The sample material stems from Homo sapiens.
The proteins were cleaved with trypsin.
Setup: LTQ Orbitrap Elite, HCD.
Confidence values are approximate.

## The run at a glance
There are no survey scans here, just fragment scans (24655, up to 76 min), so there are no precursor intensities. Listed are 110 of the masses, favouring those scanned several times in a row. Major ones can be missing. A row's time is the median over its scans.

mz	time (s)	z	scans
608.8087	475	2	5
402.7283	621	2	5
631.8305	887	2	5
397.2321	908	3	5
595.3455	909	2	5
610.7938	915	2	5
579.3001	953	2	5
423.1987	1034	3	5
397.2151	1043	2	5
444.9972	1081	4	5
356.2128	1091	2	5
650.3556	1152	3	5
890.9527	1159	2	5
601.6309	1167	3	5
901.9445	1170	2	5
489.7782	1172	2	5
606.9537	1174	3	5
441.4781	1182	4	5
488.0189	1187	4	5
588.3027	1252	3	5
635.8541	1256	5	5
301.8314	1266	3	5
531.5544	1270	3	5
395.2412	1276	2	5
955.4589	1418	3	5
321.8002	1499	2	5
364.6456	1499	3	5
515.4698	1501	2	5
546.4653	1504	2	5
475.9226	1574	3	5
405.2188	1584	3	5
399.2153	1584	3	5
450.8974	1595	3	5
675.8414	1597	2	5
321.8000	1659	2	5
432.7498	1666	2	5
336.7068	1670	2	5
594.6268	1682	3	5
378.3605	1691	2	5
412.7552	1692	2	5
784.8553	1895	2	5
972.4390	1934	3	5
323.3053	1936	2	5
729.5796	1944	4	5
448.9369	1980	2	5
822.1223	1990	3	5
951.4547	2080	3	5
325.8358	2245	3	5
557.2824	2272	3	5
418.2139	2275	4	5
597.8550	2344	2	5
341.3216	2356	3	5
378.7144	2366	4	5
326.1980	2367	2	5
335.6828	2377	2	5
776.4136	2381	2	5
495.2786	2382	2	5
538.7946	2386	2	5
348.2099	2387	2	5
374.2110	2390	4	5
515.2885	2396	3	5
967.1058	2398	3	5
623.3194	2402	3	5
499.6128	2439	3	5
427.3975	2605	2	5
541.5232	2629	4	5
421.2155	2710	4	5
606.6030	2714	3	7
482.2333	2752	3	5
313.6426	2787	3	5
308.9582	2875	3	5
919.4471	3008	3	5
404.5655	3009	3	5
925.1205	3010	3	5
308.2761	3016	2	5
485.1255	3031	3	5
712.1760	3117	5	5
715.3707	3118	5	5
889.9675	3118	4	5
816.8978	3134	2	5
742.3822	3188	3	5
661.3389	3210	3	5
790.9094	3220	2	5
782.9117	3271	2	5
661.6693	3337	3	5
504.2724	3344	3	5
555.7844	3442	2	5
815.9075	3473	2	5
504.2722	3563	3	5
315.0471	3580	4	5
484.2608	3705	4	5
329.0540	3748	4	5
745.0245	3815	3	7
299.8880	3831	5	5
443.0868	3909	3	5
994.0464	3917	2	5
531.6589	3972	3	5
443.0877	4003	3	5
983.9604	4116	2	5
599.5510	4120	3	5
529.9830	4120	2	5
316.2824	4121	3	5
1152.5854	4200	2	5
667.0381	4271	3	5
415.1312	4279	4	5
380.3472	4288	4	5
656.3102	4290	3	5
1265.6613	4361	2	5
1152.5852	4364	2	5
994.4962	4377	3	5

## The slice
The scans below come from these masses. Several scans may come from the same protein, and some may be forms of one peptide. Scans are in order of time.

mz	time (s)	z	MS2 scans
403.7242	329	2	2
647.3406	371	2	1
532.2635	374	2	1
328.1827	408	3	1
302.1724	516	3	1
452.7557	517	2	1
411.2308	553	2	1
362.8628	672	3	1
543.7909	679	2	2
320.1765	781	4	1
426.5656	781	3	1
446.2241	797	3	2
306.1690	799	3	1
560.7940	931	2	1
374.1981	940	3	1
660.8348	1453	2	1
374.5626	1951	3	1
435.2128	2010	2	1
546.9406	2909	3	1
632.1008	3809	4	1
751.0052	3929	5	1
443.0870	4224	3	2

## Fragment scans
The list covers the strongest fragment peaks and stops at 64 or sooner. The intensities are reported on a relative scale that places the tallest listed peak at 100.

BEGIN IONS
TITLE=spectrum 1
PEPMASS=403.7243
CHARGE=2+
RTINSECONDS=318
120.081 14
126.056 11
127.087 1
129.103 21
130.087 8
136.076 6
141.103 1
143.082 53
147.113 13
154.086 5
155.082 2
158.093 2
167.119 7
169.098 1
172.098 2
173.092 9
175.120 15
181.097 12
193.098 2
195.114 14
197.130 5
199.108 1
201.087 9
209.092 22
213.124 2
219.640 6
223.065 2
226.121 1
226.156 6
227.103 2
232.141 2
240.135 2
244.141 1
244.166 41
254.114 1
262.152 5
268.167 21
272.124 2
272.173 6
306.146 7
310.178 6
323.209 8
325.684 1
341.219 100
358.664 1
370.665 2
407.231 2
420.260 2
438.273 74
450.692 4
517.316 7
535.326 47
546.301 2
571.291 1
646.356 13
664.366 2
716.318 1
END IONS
Top hit: AAEPPPPK
Confidence in the match: firm, 99%
Other contenders: none
Peak identities: 129.103 y1-H2O, 130.087 y1-NH3, 143.082 b2, 147.113 y1, 167.119 PP-CO internal, 173.092 AE-CO internal, 195.114 PP internal, 199.108 EP-CO internal, 201.087 AE internal, 209.092 EP-H2O internal, 219.640 y4²⁺, 226.156 y2-H2O, 227.103 EP internal, 244.166 y2, 254.114 b3-H2O, 268.167 y5²⁺, 272.124 b3, 323.209 y3-H2O, 341.219 y3, 420.260 y4-H2O, 438.273 y4, 535.326 y5, 646.356 y6-H2O, 664.366 y6

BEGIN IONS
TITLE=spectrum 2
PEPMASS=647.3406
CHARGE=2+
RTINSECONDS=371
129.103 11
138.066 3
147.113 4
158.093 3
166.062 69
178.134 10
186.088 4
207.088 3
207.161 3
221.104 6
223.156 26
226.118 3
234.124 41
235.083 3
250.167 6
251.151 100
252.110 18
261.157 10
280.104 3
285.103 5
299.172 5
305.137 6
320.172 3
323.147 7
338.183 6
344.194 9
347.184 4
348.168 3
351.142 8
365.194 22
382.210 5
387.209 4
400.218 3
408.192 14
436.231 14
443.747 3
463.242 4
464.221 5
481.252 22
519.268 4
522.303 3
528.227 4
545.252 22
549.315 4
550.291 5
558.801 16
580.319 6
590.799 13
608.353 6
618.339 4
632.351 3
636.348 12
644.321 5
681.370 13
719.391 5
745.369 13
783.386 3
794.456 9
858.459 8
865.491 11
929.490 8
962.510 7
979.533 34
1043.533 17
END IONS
Top hit: IHNAITVHM[Oxidation]NK
Confidence in the match: firm, 99%
Other contenders: none
Peak identities: 129.103 y1-H2O, 147.113 y1, 158.093 NA-CO internal, 186.088 NA internal, 223.156 a2, 251.151 b2, 252.110 HN internal, 261.157 y2, 285.103 HM[Oxidation] internal, 299.172 NAI internal, 320.172 TVH-H2O internal, 323.147 HNA internal, 338.183 TVH internal, 344.194 y3-CH4SO, 347.184 b3-H2O, 348.168 b3-NH3, 365.194 b3, 400.218 NAIT internal, 408.192 y3, 436.231 b4, 443.747 b8²⁺, 481.252 y4-CH4SO, 528.227 y4-NH3, 545.252 y4, 549.315 b5, 558.801 y10-CH4SO²⁺, 580.319 y5-CH4SO, 590.799 y10²⁺, 632.351 b6-H2O, 644.321 y5, 681.370 y6-CH4SO, 745.369 y6, 794.456 y7-CH4SO, 858.459 y7, 865.491 y8-CH4SO, 929.490 y8, 979.533 y9-CH4SO, 1043.533 y9

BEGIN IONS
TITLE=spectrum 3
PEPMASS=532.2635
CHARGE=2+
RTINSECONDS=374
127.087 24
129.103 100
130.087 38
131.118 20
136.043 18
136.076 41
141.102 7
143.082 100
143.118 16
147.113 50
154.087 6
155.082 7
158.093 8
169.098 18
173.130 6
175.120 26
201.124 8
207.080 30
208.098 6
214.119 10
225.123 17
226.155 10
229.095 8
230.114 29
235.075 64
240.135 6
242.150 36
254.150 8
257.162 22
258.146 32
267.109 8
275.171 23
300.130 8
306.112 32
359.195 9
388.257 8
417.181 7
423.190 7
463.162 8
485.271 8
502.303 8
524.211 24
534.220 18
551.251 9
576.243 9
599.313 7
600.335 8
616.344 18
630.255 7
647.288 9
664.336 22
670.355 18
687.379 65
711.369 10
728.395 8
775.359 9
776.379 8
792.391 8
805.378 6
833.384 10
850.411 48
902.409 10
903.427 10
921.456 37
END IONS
Top hit: AAAM[Dioxidation]ANNLQK
Confidence in the match: good, 90%
Other contenders: none
Peak identities: 129.103 y1-H2O, 130.087 y1-NH3, 143.082 b2, 147.113 y1, 214.119 b3, 257.162 y2-H2O, 258.146 y2-NH3, 275.171 y2, 300.130 ANN internal, 306.112 AAM[Dioxidation] internal, 388.257 y3, 463.162 M[Dioxidation]ANN internal, 485.271 y4-NH3, 502.303 y4, 599.313 y5-NH3, 616.344 y5, 670.355 y6-NH3, 687.379 y6, 833.384 y7-NH3, 850.411 y7, 921.456 y8

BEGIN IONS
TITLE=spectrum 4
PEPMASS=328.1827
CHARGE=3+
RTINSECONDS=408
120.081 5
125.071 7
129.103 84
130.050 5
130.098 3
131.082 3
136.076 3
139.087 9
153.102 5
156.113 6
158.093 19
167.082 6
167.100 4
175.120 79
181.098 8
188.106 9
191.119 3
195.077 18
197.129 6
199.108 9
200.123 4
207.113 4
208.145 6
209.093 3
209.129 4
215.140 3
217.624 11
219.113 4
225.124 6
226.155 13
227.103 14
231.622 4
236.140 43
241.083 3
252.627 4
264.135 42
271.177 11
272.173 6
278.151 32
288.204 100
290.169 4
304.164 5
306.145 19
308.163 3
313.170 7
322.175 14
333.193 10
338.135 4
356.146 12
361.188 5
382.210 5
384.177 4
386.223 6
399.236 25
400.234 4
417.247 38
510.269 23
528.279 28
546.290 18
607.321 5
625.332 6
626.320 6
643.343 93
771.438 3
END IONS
Top hit: NPKPEELR
Confidence in the match: firm, 99%
Other contenders: none
Peak identities: 158.093 y1-NH3, 175.120 y1, 195.077 b2-NH3, 199.108 PE-CO internal, 200.123 y3-H2O²⁺, 209.093 PE-H2O internal, 209.129 y3²⁺, 226.155 PK internal, 227.103 PE internal, 271.177 y2-NH3, 288.204 y2, 290.169 y7³⁺, 313.170 y5-H2O²⁺, 322.175 y5²⁺, 338.135 PEE-H2O internal, 356.146 PEE internal, 386.223 y6²⁺, 399.236 y3-H2O, 417.247 y3, 528.279 y4-H2O, 546.290 y4, 625.332 y5-H2O, 626.320 y5-NH3, 643.343 y5, 771.438 y6

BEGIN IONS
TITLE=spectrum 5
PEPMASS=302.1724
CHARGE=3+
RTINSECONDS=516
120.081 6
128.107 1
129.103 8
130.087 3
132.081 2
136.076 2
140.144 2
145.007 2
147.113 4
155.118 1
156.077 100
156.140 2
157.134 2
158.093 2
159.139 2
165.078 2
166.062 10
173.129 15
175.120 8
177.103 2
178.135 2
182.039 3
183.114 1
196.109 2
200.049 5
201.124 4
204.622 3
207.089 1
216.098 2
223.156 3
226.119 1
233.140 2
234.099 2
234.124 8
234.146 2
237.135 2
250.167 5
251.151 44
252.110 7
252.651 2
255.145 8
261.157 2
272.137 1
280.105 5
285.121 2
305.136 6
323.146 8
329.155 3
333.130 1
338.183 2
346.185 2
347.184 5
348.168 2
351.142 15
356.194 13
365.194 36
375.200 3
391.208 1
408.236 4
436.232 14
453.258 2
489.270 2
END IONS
Compared with scan 2, this peptide measures about 389.17 Da lighter. Recurring here: that scan's b2, b3 and b4. Shifted by that mass: scan 2's y4 to 156.077 (y1 here), y5 to 255.145 (y2 here), y6 to 356.194 (y3 here).
Top hit: IHNAITVH
Confidence in the match: firm, 99%
Other contenders: none
Peak identities: 156.077 y1, 173.129 TV-CO internal, 183.114 TV-H2O internal, 201.124 TV internal, 223.156 a2, 233.140 b2-H2O, 237.135 y2-H2O, 251.151 b2, 252.110 HN internal, 255.145 y2, 323.146 HNA internal, 338.183 y3-H2O, 347.184 b3-H2O, 348.168 b3-NH3, 356.194 y3, 365.194 b3, 408.236 a4, 436.232 b4

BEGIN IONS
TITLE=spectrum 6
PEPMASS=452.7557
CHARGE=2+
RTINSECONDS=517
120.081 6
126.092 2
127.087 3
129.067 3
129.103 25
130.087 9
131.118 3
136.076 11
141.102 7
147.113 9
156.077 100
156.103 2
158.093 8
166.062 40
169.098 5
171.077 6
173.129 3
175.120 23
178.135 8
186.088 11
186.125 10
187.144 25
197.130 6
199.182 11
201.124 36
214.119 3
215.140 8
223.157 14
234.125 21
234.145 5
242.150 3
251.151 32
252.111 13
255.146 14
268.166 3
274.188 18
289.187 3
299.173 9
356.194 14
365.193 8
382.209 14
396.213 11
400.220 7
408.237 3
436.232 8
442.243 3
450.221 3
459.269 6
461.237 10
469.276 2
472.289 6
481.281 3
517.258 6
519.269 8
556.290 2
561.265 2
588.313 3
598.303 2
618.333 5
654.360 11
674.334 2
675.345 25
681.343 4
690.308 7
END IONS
Same neutral mass as scan 5, at another charge and at about the same time. Shared peaks include that scan's b2, b3, b4, y1, y2 and y3.
Top hit: IHNAITVH
Confidence in the match: firm, 99%
Other contenders: none
Peak identities: 156.077 y1, 223.157 a2, 251.151 b2, 255.146 y2, 299.173 NAI internal, 356.194 y3, 365.193 b3, 396.213 y7²⁺, 400.220 NAIT internal, 408.237 a4, 436.232 b4, 469.276 y4, 654.360 y6

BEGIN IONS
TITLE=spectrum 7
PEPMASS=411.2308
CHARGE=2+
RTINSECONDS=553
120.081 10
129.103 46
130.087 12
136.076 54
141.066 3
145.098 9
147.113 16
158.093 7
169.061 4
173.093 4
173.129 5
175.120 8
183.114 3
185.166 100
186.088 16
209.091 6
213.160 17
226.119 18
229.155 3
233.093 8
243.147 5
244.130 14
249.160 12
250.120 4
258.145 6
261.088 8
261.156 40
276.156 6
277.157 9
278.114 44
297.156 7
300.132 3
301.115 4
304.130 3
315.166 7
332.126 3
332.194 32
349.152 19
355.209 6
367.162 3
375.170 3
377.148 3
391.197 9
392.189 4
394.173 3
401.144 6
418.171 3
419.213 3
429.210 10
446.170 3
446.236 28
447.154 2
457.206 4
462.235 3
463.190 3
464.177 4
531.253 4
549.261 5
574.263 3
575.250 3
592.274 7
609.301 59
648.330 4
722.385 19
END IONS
Top hit: VLYNANK
Confidence in the match: firm, 99%
Other contenders: none
Peak identities: 129.103 y1-H2O, 130.087 y1-NH3, 136.076 imm(Y), 147.113 y1, 158.093 NA-CO internal, 185.166 a2, 186.088 NA internal, 213.160 b2, 243.147 y2-H2O, 244.130 y2-NH3, 249.160 LY-CO internal, 250.120 YN-CO internal, 261.156 y2, 277.157 LY internal, 278.114 YN internal, 300.132 NAN internal, 315.166 y3-NH3, 332.194 y3, 349.152 YNA internal, 391.197 LYN internal, 429.210 y4-NH3, 446.236 y4, 462.235 LYNA internal, 592.274 y5-NH3, 609.301 y5, 722.385 y6

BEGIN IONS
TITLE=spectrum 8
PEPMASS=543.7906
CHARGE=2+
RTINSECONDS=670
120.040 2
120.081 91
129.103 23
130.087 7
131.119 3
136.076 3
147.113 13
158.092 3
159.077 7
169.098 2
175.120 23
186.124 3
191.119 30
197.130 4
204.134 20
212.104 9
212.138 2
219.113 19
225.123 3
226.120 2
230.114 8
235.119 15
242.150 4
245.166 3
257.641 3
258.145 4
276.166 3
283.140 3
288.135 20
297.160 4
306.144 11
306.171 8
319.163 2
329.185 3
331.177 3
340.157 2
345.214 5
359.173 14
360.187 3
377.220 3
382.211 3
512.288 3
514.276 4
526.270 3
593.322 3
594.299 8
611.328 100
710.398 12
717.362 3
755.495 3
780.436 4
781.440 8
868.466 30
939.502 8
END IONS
Top hit: FASAVPHTTR
Confidence in the match: firm, 99%
Other contenders: none
Peak identities: 120.081 imm(F), 158.092 y1-NH3, 159.077 AS internal, 175.120 y1, 191.119 a2, 197.130 VP internal, 212.104 ASA-H2O internal, 219.113 b2, 230.114 ASA internal, 235.119 PH internal, 258.145 SAV internal, 276.166 y2, 288.135 b3-H2O, 297.160 y5-H2O²⁺, 306.144 b3, 306.171 y5²⁺, 329.185 ASAV internal, 359.173 b4-H2O, 360.187 y3-NH3, 377.220 y3, 382.211 y7-H2O²⁺, 514.276 y4, 593.322 y5-H2O, 594.299 y5-NH3, 611.328 y5, 710.398 y6, 781.440 y7, 868.466 y8, 939.502 y9

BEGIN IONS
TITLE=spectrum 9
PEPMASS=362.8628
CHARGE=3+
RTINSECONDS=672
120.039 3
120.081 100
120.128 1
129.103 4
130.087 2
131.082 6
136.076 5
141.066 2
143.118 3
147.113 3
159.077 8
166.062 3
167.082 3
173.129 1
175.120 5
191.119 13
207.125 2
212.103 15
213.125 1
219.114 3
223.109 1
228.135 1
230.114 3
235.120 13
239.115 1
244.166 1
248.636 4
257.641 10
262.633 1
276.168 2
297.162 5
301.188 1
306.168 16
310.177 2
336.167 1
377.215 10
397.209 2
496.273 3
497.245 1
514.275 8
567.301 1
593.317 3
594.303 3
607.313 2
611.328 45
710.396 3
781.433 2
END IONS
The same neutral mass as scan 8, at another charge and at about the same time. Shared peaks include that scan's y1, y2, y3, y4, y5, y5²⁺, y6 and y7.
Top hit: FASAVPHTTR
Confidence in the match: firm, 99%
Other contenders: none
Peak identities: 120.081 imm(F), 131.082 AS-CO internal, 141.066 AS-H2O internal, 159.077 AS internal, 175.120 y1, 191.119 a2, 207.125 PH-CO internal, 212.103 ASA-H2O internal, 219.114 b2, 230.114 ASA internal, 235.120 PH internal, 239.115 HT internal, 248.636 y4-H2O²⁺, 257.641 y4²⁺, 276.168 y2, 297.162 y5-H2O²⁺, 306.168 y5²⁺, 336.167 PHT internal, 377.215 y3, 497.245 y4-NH3, 514.275 y4, 593.317 y5-H2O, 594.303 y5-NH3, 611.328 y5, 710.396 y6, 781.433 y7

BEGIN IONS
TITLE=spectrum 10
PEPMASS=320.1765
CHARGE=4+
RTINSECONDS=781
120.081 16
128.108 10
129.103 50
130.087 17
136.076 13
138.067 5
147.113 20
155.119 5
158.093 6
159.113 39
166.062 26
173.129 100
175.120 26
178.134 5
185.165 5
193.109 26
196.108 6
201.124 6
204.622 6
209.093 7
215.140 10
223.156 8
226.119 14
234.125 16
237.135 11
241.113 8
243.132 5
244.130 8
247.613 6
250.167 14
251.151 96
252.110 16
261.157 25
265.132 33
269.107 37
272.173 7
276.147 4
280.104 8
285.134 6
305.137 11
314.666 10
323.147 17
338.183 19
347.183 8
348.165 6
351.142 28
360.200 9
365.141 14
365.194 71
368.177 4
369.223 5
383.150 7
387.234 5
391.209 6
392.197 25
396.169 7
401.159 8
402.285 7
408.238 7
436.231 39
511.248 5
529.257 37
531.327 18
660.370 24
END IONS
Relative to scan 2, this peptide measures about 15.99 Da lighter. Shared peaks include scan 2's b2, b3, b4, y1 and y2. Shifted by that mass: scan 2's y3 to 392.197, y4 to 529.257.
Top hit: IHNAITVHMNK
Confidence in the match: firm, 99%
Other contenders: none
Peak identities: 129.103 y1-H2O, 130.087 y1-NH3, 147.113 y1, 223.156 a2, 244.130 y2-NH3, 251.151 b2, 261.157 y2, 265.132 y4²⁺, 314.666 y5²⁺, 323.147 HNA internal, 338.183 TVH internal, 347.183 b3-H2O, 348.165 b3-NH3, 365.194 b3, 368.177 VHM internal, 383.150 HMN internal, 392.197 y3, 408.238 a4, 436.231 b4, 511.248 y4-H2O, 529.257 y4

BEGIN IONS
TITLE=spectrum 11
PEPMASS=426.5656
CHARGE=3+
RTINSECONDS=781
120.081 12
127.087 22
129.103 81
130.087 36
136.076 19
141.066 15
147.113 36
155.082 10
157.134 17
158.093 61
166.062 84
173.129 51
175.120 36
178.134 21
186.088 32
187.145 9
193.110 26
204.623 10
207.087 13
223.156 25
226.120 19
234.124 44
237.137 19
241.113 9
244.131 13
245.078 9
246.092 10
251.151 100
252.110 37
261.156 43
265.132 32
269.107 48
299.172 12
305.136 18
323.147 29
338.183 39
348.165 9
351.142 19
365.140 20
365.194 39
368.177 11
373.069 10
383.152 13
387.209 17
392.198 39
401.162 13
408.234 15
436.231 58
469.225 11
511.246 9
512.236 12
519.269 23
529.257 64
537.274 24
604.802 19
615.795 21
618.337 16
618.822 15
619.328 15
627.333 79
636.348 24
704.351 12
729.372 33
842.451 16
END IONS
The same neutral mass as scan 10, in a different charge state and at about the same time. Shared peaks include that scan's b2, b3, b4, y1, y2, y3, y4 and y4²⁺.
Top hit: IHNAITVHMNK
Confidence in the match: firm, 99%
Other contenders: none
Peak identities: 129.103 y1-H2O, 130.087 y1-NH3, 147.113 y1, 223.156 a2, 244.131 y2-NH3, 251.151 b2, 261.156 y2, 265.132 y4²⁺, 299.172 NAI internal, 323.147 HNA internal, 338.183 TVH internal, 348.165 b3-NH3, 365.194 b3, 368.177 VHM internal, 383.152 HMN internal, 392.198 y3, 408.234 a4, 436.231 b4, 469.225 TVHM internal, 511.246 y4-H2O, 529.257 y4, 729.372 y6, 842.451 y7

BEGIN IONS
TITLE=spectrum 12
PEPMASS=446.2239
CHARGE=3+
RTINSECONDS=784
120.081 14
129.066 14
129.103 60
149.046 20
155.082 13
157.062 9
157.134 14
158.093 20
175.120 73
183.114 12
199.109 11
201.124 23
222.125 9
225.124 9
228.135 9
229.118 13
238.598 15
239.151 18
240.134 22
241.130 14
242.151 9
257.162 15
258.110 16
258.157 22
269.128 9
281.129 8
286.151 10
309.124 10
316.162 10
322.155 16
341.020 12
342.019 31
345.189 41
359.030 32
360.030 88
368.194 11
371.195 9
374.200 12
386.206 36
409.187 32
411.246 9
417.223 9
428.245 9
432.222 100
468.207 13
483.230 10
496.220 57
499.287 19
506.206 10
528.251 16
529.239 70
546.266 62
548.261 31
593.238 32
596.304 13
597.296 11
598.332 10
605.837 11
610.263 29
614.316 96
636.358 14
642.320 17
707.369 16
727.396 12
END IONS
Top hit: KQELDLNSSM[Oxidation]R
Confidence in the match: firm, 99%
Other contenders: none
Peak identities: 158.093 y1-NH3, 175.120 y1, 239.151 b2-H2O, 240.134 b2-NH3, 257.162 b2, 258.157 y2-CH4SO, 322.155 y2, 345.189 y3-CH4SO, 368.194 b3-H2O, 371.195 QEL internal, 386.206 b3, 409.187 y3, 432.222 y4-CH4SO, 496.220 y4, 499.287 b4, 546.266 y5-CH4SO, 593.238 y5-NH3, 596.304 b5-H2O, 597.296 b5-NH3, 610.263 y5, 614.316 b5, 727.396 b6

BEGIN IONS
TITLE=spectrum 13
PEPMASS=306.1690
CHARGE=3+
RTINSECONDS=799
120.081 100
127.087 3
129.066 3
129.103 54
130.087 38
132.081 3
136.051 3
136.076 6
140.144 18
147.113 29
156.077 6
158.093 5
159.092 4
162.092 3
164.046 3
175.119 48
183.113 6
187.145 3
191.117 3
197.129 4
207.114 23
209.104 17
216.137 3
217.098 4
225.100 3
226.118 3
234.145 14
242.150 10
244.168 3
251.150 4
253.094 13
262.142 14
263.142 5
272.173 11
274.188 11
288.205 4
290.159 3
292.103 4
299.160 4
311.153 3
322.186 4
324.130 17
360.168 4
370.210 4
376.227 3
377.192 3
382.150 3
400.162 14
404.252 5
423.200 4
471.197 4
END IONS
Top hit: unknown

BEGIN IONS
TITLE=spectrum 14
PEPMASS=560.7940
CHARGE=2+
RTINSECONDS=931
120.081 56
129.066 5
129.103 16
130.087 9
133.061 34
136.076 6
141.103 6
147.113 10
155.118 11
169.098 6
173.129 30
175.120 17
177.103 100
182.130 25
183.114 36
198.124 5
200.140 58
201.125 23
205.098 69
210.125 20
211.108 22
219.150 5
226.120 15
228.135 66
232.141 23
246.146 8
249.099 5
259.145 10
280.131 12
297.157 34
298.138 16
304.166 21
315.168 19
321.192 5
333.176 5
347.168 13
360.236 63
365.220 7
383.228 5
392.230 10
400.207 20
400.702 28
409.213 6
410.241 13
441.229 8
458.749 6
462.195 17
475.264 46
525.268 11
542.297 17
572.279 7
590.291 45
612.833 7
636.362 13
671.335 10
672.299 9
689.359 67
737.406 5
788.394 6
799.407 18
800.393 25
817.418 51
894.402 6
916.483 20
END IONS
Top hit: GFVQVDDGRK
Confidence in the match: firm, 99%
Other contenders: none
Peak identities: 120.081 imm(F), 129.103 y1-H2O, 130.087 y1-NH3, 147.113 y1, 177.103 a2, 200.140 VQ-CO internal, 205.098 b2, 228.135 VQ internal, 304.166 b3, 360.236 y3, 400.207 y7-H2O²⁺, 400.702 y7-NH3²⁺, 409.213 y7²⁺, 458.749 y8²⁺, 475.264 y4, 572.279 y5-H2O, 590.291 y5, 689.359 y6, 799.407 y7-H2O, 800.393 y7-NH3, 817.418 y7, 916.483 y8

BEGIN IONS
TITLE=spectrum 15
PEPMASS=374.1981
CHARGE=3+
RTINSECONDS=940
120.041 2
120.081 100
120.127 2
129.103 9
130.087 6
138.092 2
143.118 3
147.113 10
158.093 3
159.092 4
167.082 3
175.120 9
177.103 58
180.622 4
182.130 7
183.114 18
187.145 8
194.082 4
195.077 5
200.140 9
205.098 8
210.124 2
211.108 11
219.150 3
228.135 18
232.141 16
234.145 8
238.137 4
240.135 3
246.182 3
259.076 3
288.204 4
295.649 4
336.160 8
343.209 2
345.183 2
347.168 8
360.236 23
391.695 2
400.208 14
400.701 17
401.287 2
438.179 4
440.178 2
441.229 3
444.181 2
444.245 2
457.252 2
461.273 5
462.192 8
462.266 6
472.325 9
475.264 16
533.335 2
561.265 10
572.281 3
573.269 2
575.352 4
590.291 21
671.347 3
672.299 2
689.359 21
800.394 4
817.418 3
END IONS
The same neutral mass as scan 14, at another charge and at about the same time. Shared peaks include that scan's b2, y1, y3, y4, y5, y6 and y7.
Top hit: GFVQVDDGRK
Confidence in the match: firm, 99%
Other contenders: none
Peak identities: 120.081 imm(F), 129.103 y1-H2O, 130.087 y1-NH3, 147.113 y1, 177.103 a2, 180.622 y3²⁺, 200.140 VQ-CO internal, 205.098 b2, 228.135 VQ internal, 238.137 y4²⁺, 295.649 y5²⁺, 343.209 y3-NH3, 345.183 y6²⁺, 360.236 y3, 400.208 y7-H2O²⁺, 400.701 y7-NH3²⁺, 457.252 y4-H2O, 475.264 y4, 572.281 y5-H2O, 573.269 y5-NH3, 590.291 y5, 671.347 y6-H2O, 689.359 y6, 800.394 y7-NH3, 817.418 y7

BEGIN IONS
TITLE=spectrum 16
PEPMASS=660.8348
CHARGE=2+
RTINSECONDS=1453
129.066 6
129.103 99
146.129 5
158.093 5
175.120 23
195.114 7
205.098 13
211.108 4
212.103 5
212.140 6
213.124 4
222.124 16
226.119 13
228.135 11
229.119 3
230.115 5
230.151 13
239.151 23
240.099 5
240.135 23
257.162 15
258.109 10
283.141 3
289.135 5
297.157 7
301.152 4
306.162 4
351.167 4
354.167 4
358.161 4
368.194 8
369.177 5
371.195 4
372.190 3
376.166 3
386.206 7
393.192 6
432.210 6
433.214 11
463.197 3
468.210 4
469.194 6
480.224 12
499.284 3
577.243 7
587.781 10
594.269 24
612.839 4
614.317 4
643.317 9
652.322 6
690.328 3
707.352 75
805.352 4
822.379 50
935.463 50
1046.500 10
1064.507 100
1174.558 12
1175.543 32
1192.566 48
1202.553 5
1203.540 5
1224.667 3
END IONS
Compared with scan 12, this peptide measures about 15.99 Da lighter. Shared peaks include scan 12's b2, b3, b4, b5 and y1. Shifted by that mass: scan 12's y2 to 306.162, y3 to 393.192, y4 to 480.224, y5 to 594.269.
Top hit: KQELDLNSSMR
Confidence in the match: firm, 99%
Other contenders: none
Peak identities: 158.093 y1-NH3, 175.120 y1, 228.135 LN internal, 229.119 LD internal, 230.115 QE-CO internal, 239.151 b2-H2O, 240.099 QE-H2O internal, 240.135 b2-NH3, 257.162 b2, 258.109 QE internal, 289.135 y2-NH3, 306.162 y2, 358.161 ELD internal, 368.194 b3-H2O, 369.177 b3-NH3, 371.195 QEL internal, 376.166 y3-NH3, 386.206 b3, 393.192 y3, 463.197 y4-NH3, 480.224 y4, 499.284 b4, 577.243 y5-NH3, 587.781 y10-H2O²⁺, 594.269 y5, 614.317 b5, 652.322 p-NH3²⁺, 690.328 y6-NH3, 707.352 y6, 805.352 y7-NH3, 822.379 y7, 935.463 y8, 1046.500 y9-H2O, 1064.507 y9, 1174.558 y10-H2O, 1175.543 y10-NH3, 1192.566 y10

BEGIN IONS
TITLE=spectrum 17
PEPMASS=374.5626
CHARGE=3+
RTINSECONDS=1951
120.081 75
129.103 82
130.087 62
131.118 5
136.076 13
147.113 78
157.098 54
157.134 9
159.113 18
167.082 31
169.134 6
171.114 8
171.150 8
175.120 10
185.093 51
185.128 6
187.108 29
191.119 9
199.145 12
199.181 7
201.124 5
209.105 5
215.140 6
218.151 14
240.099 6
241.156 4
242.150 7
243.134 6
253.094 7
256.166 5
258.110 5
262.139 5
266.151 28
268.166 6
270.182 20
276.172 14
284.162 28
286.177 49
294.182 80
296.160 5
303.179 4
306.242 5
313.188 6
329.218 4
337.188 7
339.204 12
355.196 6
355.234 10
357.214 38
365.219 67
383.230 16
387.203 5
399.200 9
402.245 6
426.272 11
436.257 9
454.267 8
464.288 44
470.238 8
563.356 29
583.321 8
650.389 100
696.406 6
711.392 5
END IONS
Top hit: IQALLLAHDK
Confidence in the match: firm, 99%
Other contenders: none
Peak identities: 129.103 y1-H2O, 130.087 y1-NH3, 147.113 y1, 242.150 b2, 262.139 y2, 294.182 y8³⁺, 296.160 b3-NH3, 313.188 b3, 399.200 y3, 426.272 b4, 470.238 y4, 583.321 y5, 696.406 y6

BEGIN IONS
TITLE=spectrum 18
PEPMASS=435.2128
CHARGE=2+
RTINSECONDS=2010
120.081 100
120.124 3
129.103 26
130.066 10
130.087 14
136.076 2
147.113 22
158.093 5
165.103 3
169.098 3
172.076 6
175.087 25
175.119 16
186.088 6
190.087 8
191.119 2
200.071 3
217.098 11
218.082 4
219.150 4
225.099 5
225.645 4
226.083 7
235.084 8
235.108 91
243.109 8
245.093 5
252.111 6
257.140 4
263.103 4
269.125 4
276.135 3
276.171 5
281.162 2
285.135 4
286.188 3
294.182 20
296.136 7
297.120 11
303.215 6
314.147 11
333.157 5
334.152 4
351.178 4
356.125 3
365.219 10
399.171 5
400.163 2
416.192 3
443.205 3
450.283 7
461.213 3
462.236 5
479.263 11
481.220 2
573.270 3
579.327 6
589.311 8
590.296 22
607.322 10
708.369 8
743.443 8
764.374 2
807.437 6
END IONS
Top hit: DFQNAFK
Confidence in the match: firm, 99%
Other contenders: none
Peak identities: 120.081 imm(F), 129.103 y1-H2O, 130.087 y1-NH3, 147.113 y1, 158.093 NA-CO internal, 186.088 NA internal, 235.108 a2, 243.109 QN internal, 245.093 b2-H2O, 263.103 b2, 276.135 FQ internal, 276.171 y2-H2O, 294.182 y2, 314.147 QNA internal, 333.157 NAF internal, 365.219 y3, 461.213 FQNA internal, 462.236 y4-NH3, 479.263 y4, 590.296 y5-NH3, 607.322 y5

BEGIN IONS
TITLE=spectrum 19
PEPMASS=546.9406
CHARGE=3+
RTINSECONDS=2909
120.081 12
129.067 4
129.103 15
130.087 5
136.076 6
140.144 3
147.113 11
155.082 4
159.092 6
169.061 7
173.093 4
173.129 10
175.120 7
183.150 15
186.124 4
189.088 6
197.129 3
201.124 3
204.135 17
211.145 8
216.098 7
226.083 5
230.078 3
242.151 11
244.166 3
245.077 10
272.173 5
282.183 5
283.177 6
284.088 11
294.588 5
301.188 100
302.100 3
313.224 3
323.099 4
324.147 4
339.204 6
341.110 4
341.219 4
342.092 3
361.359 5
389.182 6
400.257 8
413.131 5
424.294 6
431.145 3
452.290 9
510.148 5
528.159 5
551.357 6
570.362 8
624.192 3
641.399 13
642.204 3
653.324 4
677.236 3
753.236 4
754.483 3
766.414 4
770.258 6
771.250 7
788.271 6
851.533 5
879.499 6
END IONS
Top hit: EGDEDNQPLAGLVPGK
Confidence in the match: firm, 99%
Other contenders: none
Peak identities: 129.067 AG internal, 129.103 y1-H2O, 130.087 y1-NH3, 147.113 y1, 155.082 PG internal, 169.061 b2-H2O, 183.150 PL-CO internal, 186.124 y2-H2O, 197.129 VP internal, 204.135 y2, 211.145 PL internal, 230.078 DN internal, 242.151 LAG internal, 245.077 DE internal, 282.183 PLA internal, 283.177 y3-H2O, 284.088 b3-H2O, 301.188 y3, 302.100 b3, 339.204 QPL internal, 341.219 AGLV internal, 400.257 y4, 413.131 b4-H2O, 431.145 b4, 452.290 PLAGL internal, 528.159 b5-H2O, 551.357 PLAGLV internal, 570.362 y6, 641.399 y7, 642.204 b6-H2O, 754.483 y8, 770.258 b7-H2O, 771.250 b7-NH3, 788.271 b7, 851.533 y9

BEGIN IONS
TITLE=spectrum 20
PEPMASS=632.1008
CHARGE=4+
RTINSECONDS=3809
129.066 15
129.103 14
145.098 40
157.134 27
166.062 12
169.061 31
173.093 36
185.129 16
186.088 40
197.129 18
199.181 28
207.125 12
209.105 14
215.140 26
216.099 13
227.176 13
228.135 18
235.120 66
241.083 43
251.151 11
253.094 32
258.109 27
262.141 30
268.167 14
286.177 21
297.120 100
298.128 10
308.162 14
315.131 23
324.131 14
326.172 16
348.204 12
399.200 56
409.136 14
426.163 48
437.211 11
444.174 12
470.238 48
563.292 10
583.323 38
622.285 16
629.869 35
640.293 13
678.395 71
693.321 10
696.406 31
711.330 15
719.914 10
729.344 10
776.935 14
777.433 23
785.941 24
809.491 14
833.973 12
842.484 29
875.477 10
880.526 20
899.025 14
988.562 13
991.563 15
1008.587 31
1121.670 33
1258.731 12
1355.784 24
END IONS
Against scan 17, the neutral mass is about 1403.71 Da heavier. Shared peaks include that scan's y2, y3, y4, y5 and y6.
Top hit: EGQELTALLNTPHIQALLLAHDK
Confidence in the match: firm, 99%
Other contenders: none
Peak identities: 129.103 y1-H2O, 145.098 TA-CO internal, 157.134 AL-CO internal, 169.061 b2-H2O, 173.093 TA internal, 185.129 AL internal, 186.088 GQ internal, 197.129 LT-H2O internal, 199.181 LL-CO internal, 207.125 PH-CO internal, 209.105 AH internal, 215.140 LT internal, 216.099 NT internal, 227.176 LL internal, 228.135 LN internal, 235.120 PH internal, 251.151 HI internal, 253.094 HD internal, 258.109 QE internal, 262.141 y2, 268.167 LTA-H2O internal, 286.177 LTA internal, 297.120 b3-H2O, 315.131 b3, 324.131 AHD internal, 348.204 PHI internal, 399.200 y3, 426.163 b4-H2O, 444.174 b4, 470.238 y4, 583.323 y5, 629.869 y11²⁺, 640.293 b6-H2O, 678.395 y12²⁺, 696.406 y6, 711.330 b7-H2O, 719.914 y13-H2O²⁺, 729.344 b7, 776.935 y14-H2O²⁺, 777.433 y14-NH3²⁺, 785.941 y14²⁺, 809.491 y7, 833.973 y15-NH3²⁺, 842.484 y15²⁺, 880.526 y8, 899.025 y16²⁺, 991.563 y9-NH3, 1008.587 y9, 1121.670 y10, 1258.731 y11, 1355.784 y12

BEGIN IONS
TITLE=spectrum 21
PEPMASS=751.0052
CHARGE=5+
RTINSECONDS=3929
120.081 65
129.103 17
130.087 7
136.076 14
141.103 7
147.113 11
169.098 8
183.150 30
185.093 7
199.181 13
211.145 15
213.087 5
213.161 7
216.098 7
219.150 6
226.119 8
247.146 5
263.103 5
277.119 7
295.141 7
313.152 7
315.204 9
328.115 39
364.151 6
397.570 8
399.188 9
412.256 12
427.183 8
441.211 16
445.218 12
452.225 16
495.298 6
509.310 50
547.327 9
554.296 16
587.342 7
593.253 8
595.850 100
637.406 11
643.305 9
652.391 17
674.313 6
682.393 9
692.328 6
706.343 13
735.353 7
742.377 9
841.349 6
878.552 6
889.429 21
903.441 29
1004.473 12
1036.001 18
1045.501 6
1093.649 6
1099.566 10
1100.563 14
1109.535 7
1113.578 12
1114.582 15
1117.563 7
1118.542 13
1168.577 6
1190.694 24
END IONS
Top hit: GKDVNEVFDLLSDM[Oxidation]HGTLTFVLIPSQQIKPPPAK
Confidence in the match: good, 90%
Other contenders: none
Peak identities: 120.081 imm(F), 129.103 y1-H2O, 130.087 y1-NH3, 147.113 y1, 169.098 b2-NH3, 183.150 IP-CO internal, 185.093 PS internal, 211.145 IP internal, 213.161 VL internal, 216.098 SQ internal, 219.150 VF-CO internal, 247.146 VF internal, 263.103 FD internal, 313.152 b6-H2O²⁺, 315.204 y3, 397.570 y11³⁺, 412.256 y4, 441.211 PSQQ internal, 495.298 y9-NH3²⁺, 509.310 y5, 547.327 y10²⁺, 554.296 PSQQI internal, 587.342 y11-NH3²⁺, 595.850 y11²⁺, 637.406 y6, 643.305 b6, 652.391 y12²⁺, 682.393 PSQQIK internal, 742.377 b7, 878.552 y8, 1004.473 b9, 1036.001 b19-H2O²⁺, 1093.649 y10, 1109.535 b20-H2O²⁺, 1117.563 b10, 1118.542 b20²⁺, 1190.694 y11

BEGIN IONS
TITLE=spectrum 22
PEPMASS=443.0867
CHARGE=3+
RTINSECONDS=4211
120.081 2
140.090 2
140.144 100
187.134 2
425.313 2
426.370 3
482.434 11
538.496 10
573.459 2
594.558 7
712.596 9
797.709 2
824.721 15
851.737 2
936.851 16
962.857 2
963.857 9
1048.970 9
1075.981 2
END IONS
Top hit: no peptide assigned

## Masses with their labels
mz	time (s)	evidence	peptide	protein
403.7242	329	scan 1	AAEPPPPK	CCNK
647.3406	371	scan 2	IHNAITVHM[Oxidation]NK	PALS1
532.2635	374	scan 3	AAAM[Dioxidation]ANNLQK	RBM39
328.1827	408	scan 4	NPKPEELR	PALS1
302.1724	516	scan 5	IHNAITVH	PALS1
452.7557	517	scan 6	IHNAITVH	PALS1
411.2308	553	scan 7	VLYNANK	PALS1
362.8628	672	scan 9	FASAVPHTTR	PALS1
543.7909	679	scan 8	FASAVPHTTR	PALS1
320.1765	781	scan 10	IHNAITVHMNK	PALS1
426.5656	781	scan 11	IHNAITVHMNK	PALS1
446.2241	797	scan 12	KQELDLNSSM[Oxidation]R	PALS1
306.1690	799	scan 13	unknown	-
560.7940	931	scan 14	GFVQVDDGRK	RARS1
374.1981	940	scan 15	GFVQVDDGRK	RARS1
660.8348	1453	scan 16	KQELDLNSSMR	PALS1
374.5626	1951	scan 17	IQALLLAHDK	PALS1
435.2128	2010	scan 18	DFQNAFK	PALS1 (or a close relative)
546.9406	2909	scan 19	EGDEDNQPLAGLVPGK	PALS1
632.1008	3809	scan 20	EGQELTALLNTPHIQALLLAHDK	PALS1
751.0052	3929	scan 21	GKDVNEVFDLLSDM[Oxidation]HGTLTFVLIPSQQIKPPPAK	PALS1
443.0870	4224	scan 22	unknown	-

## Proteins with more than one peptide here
- Scans 2, 4, 5, 6, 7, 8, 9, 10, 11, 12, 16, 17, 18, 19, 20 and 21: 11 peptides of Protein PALS1 (PALS1, Q8N3R9). These scans cover residues 76-86, 158-175, 204-226, 311-344, 395-410, 448-454, 507-516 and 615-622 of its 675 residues. 1 of the peptides could also come from a close relative.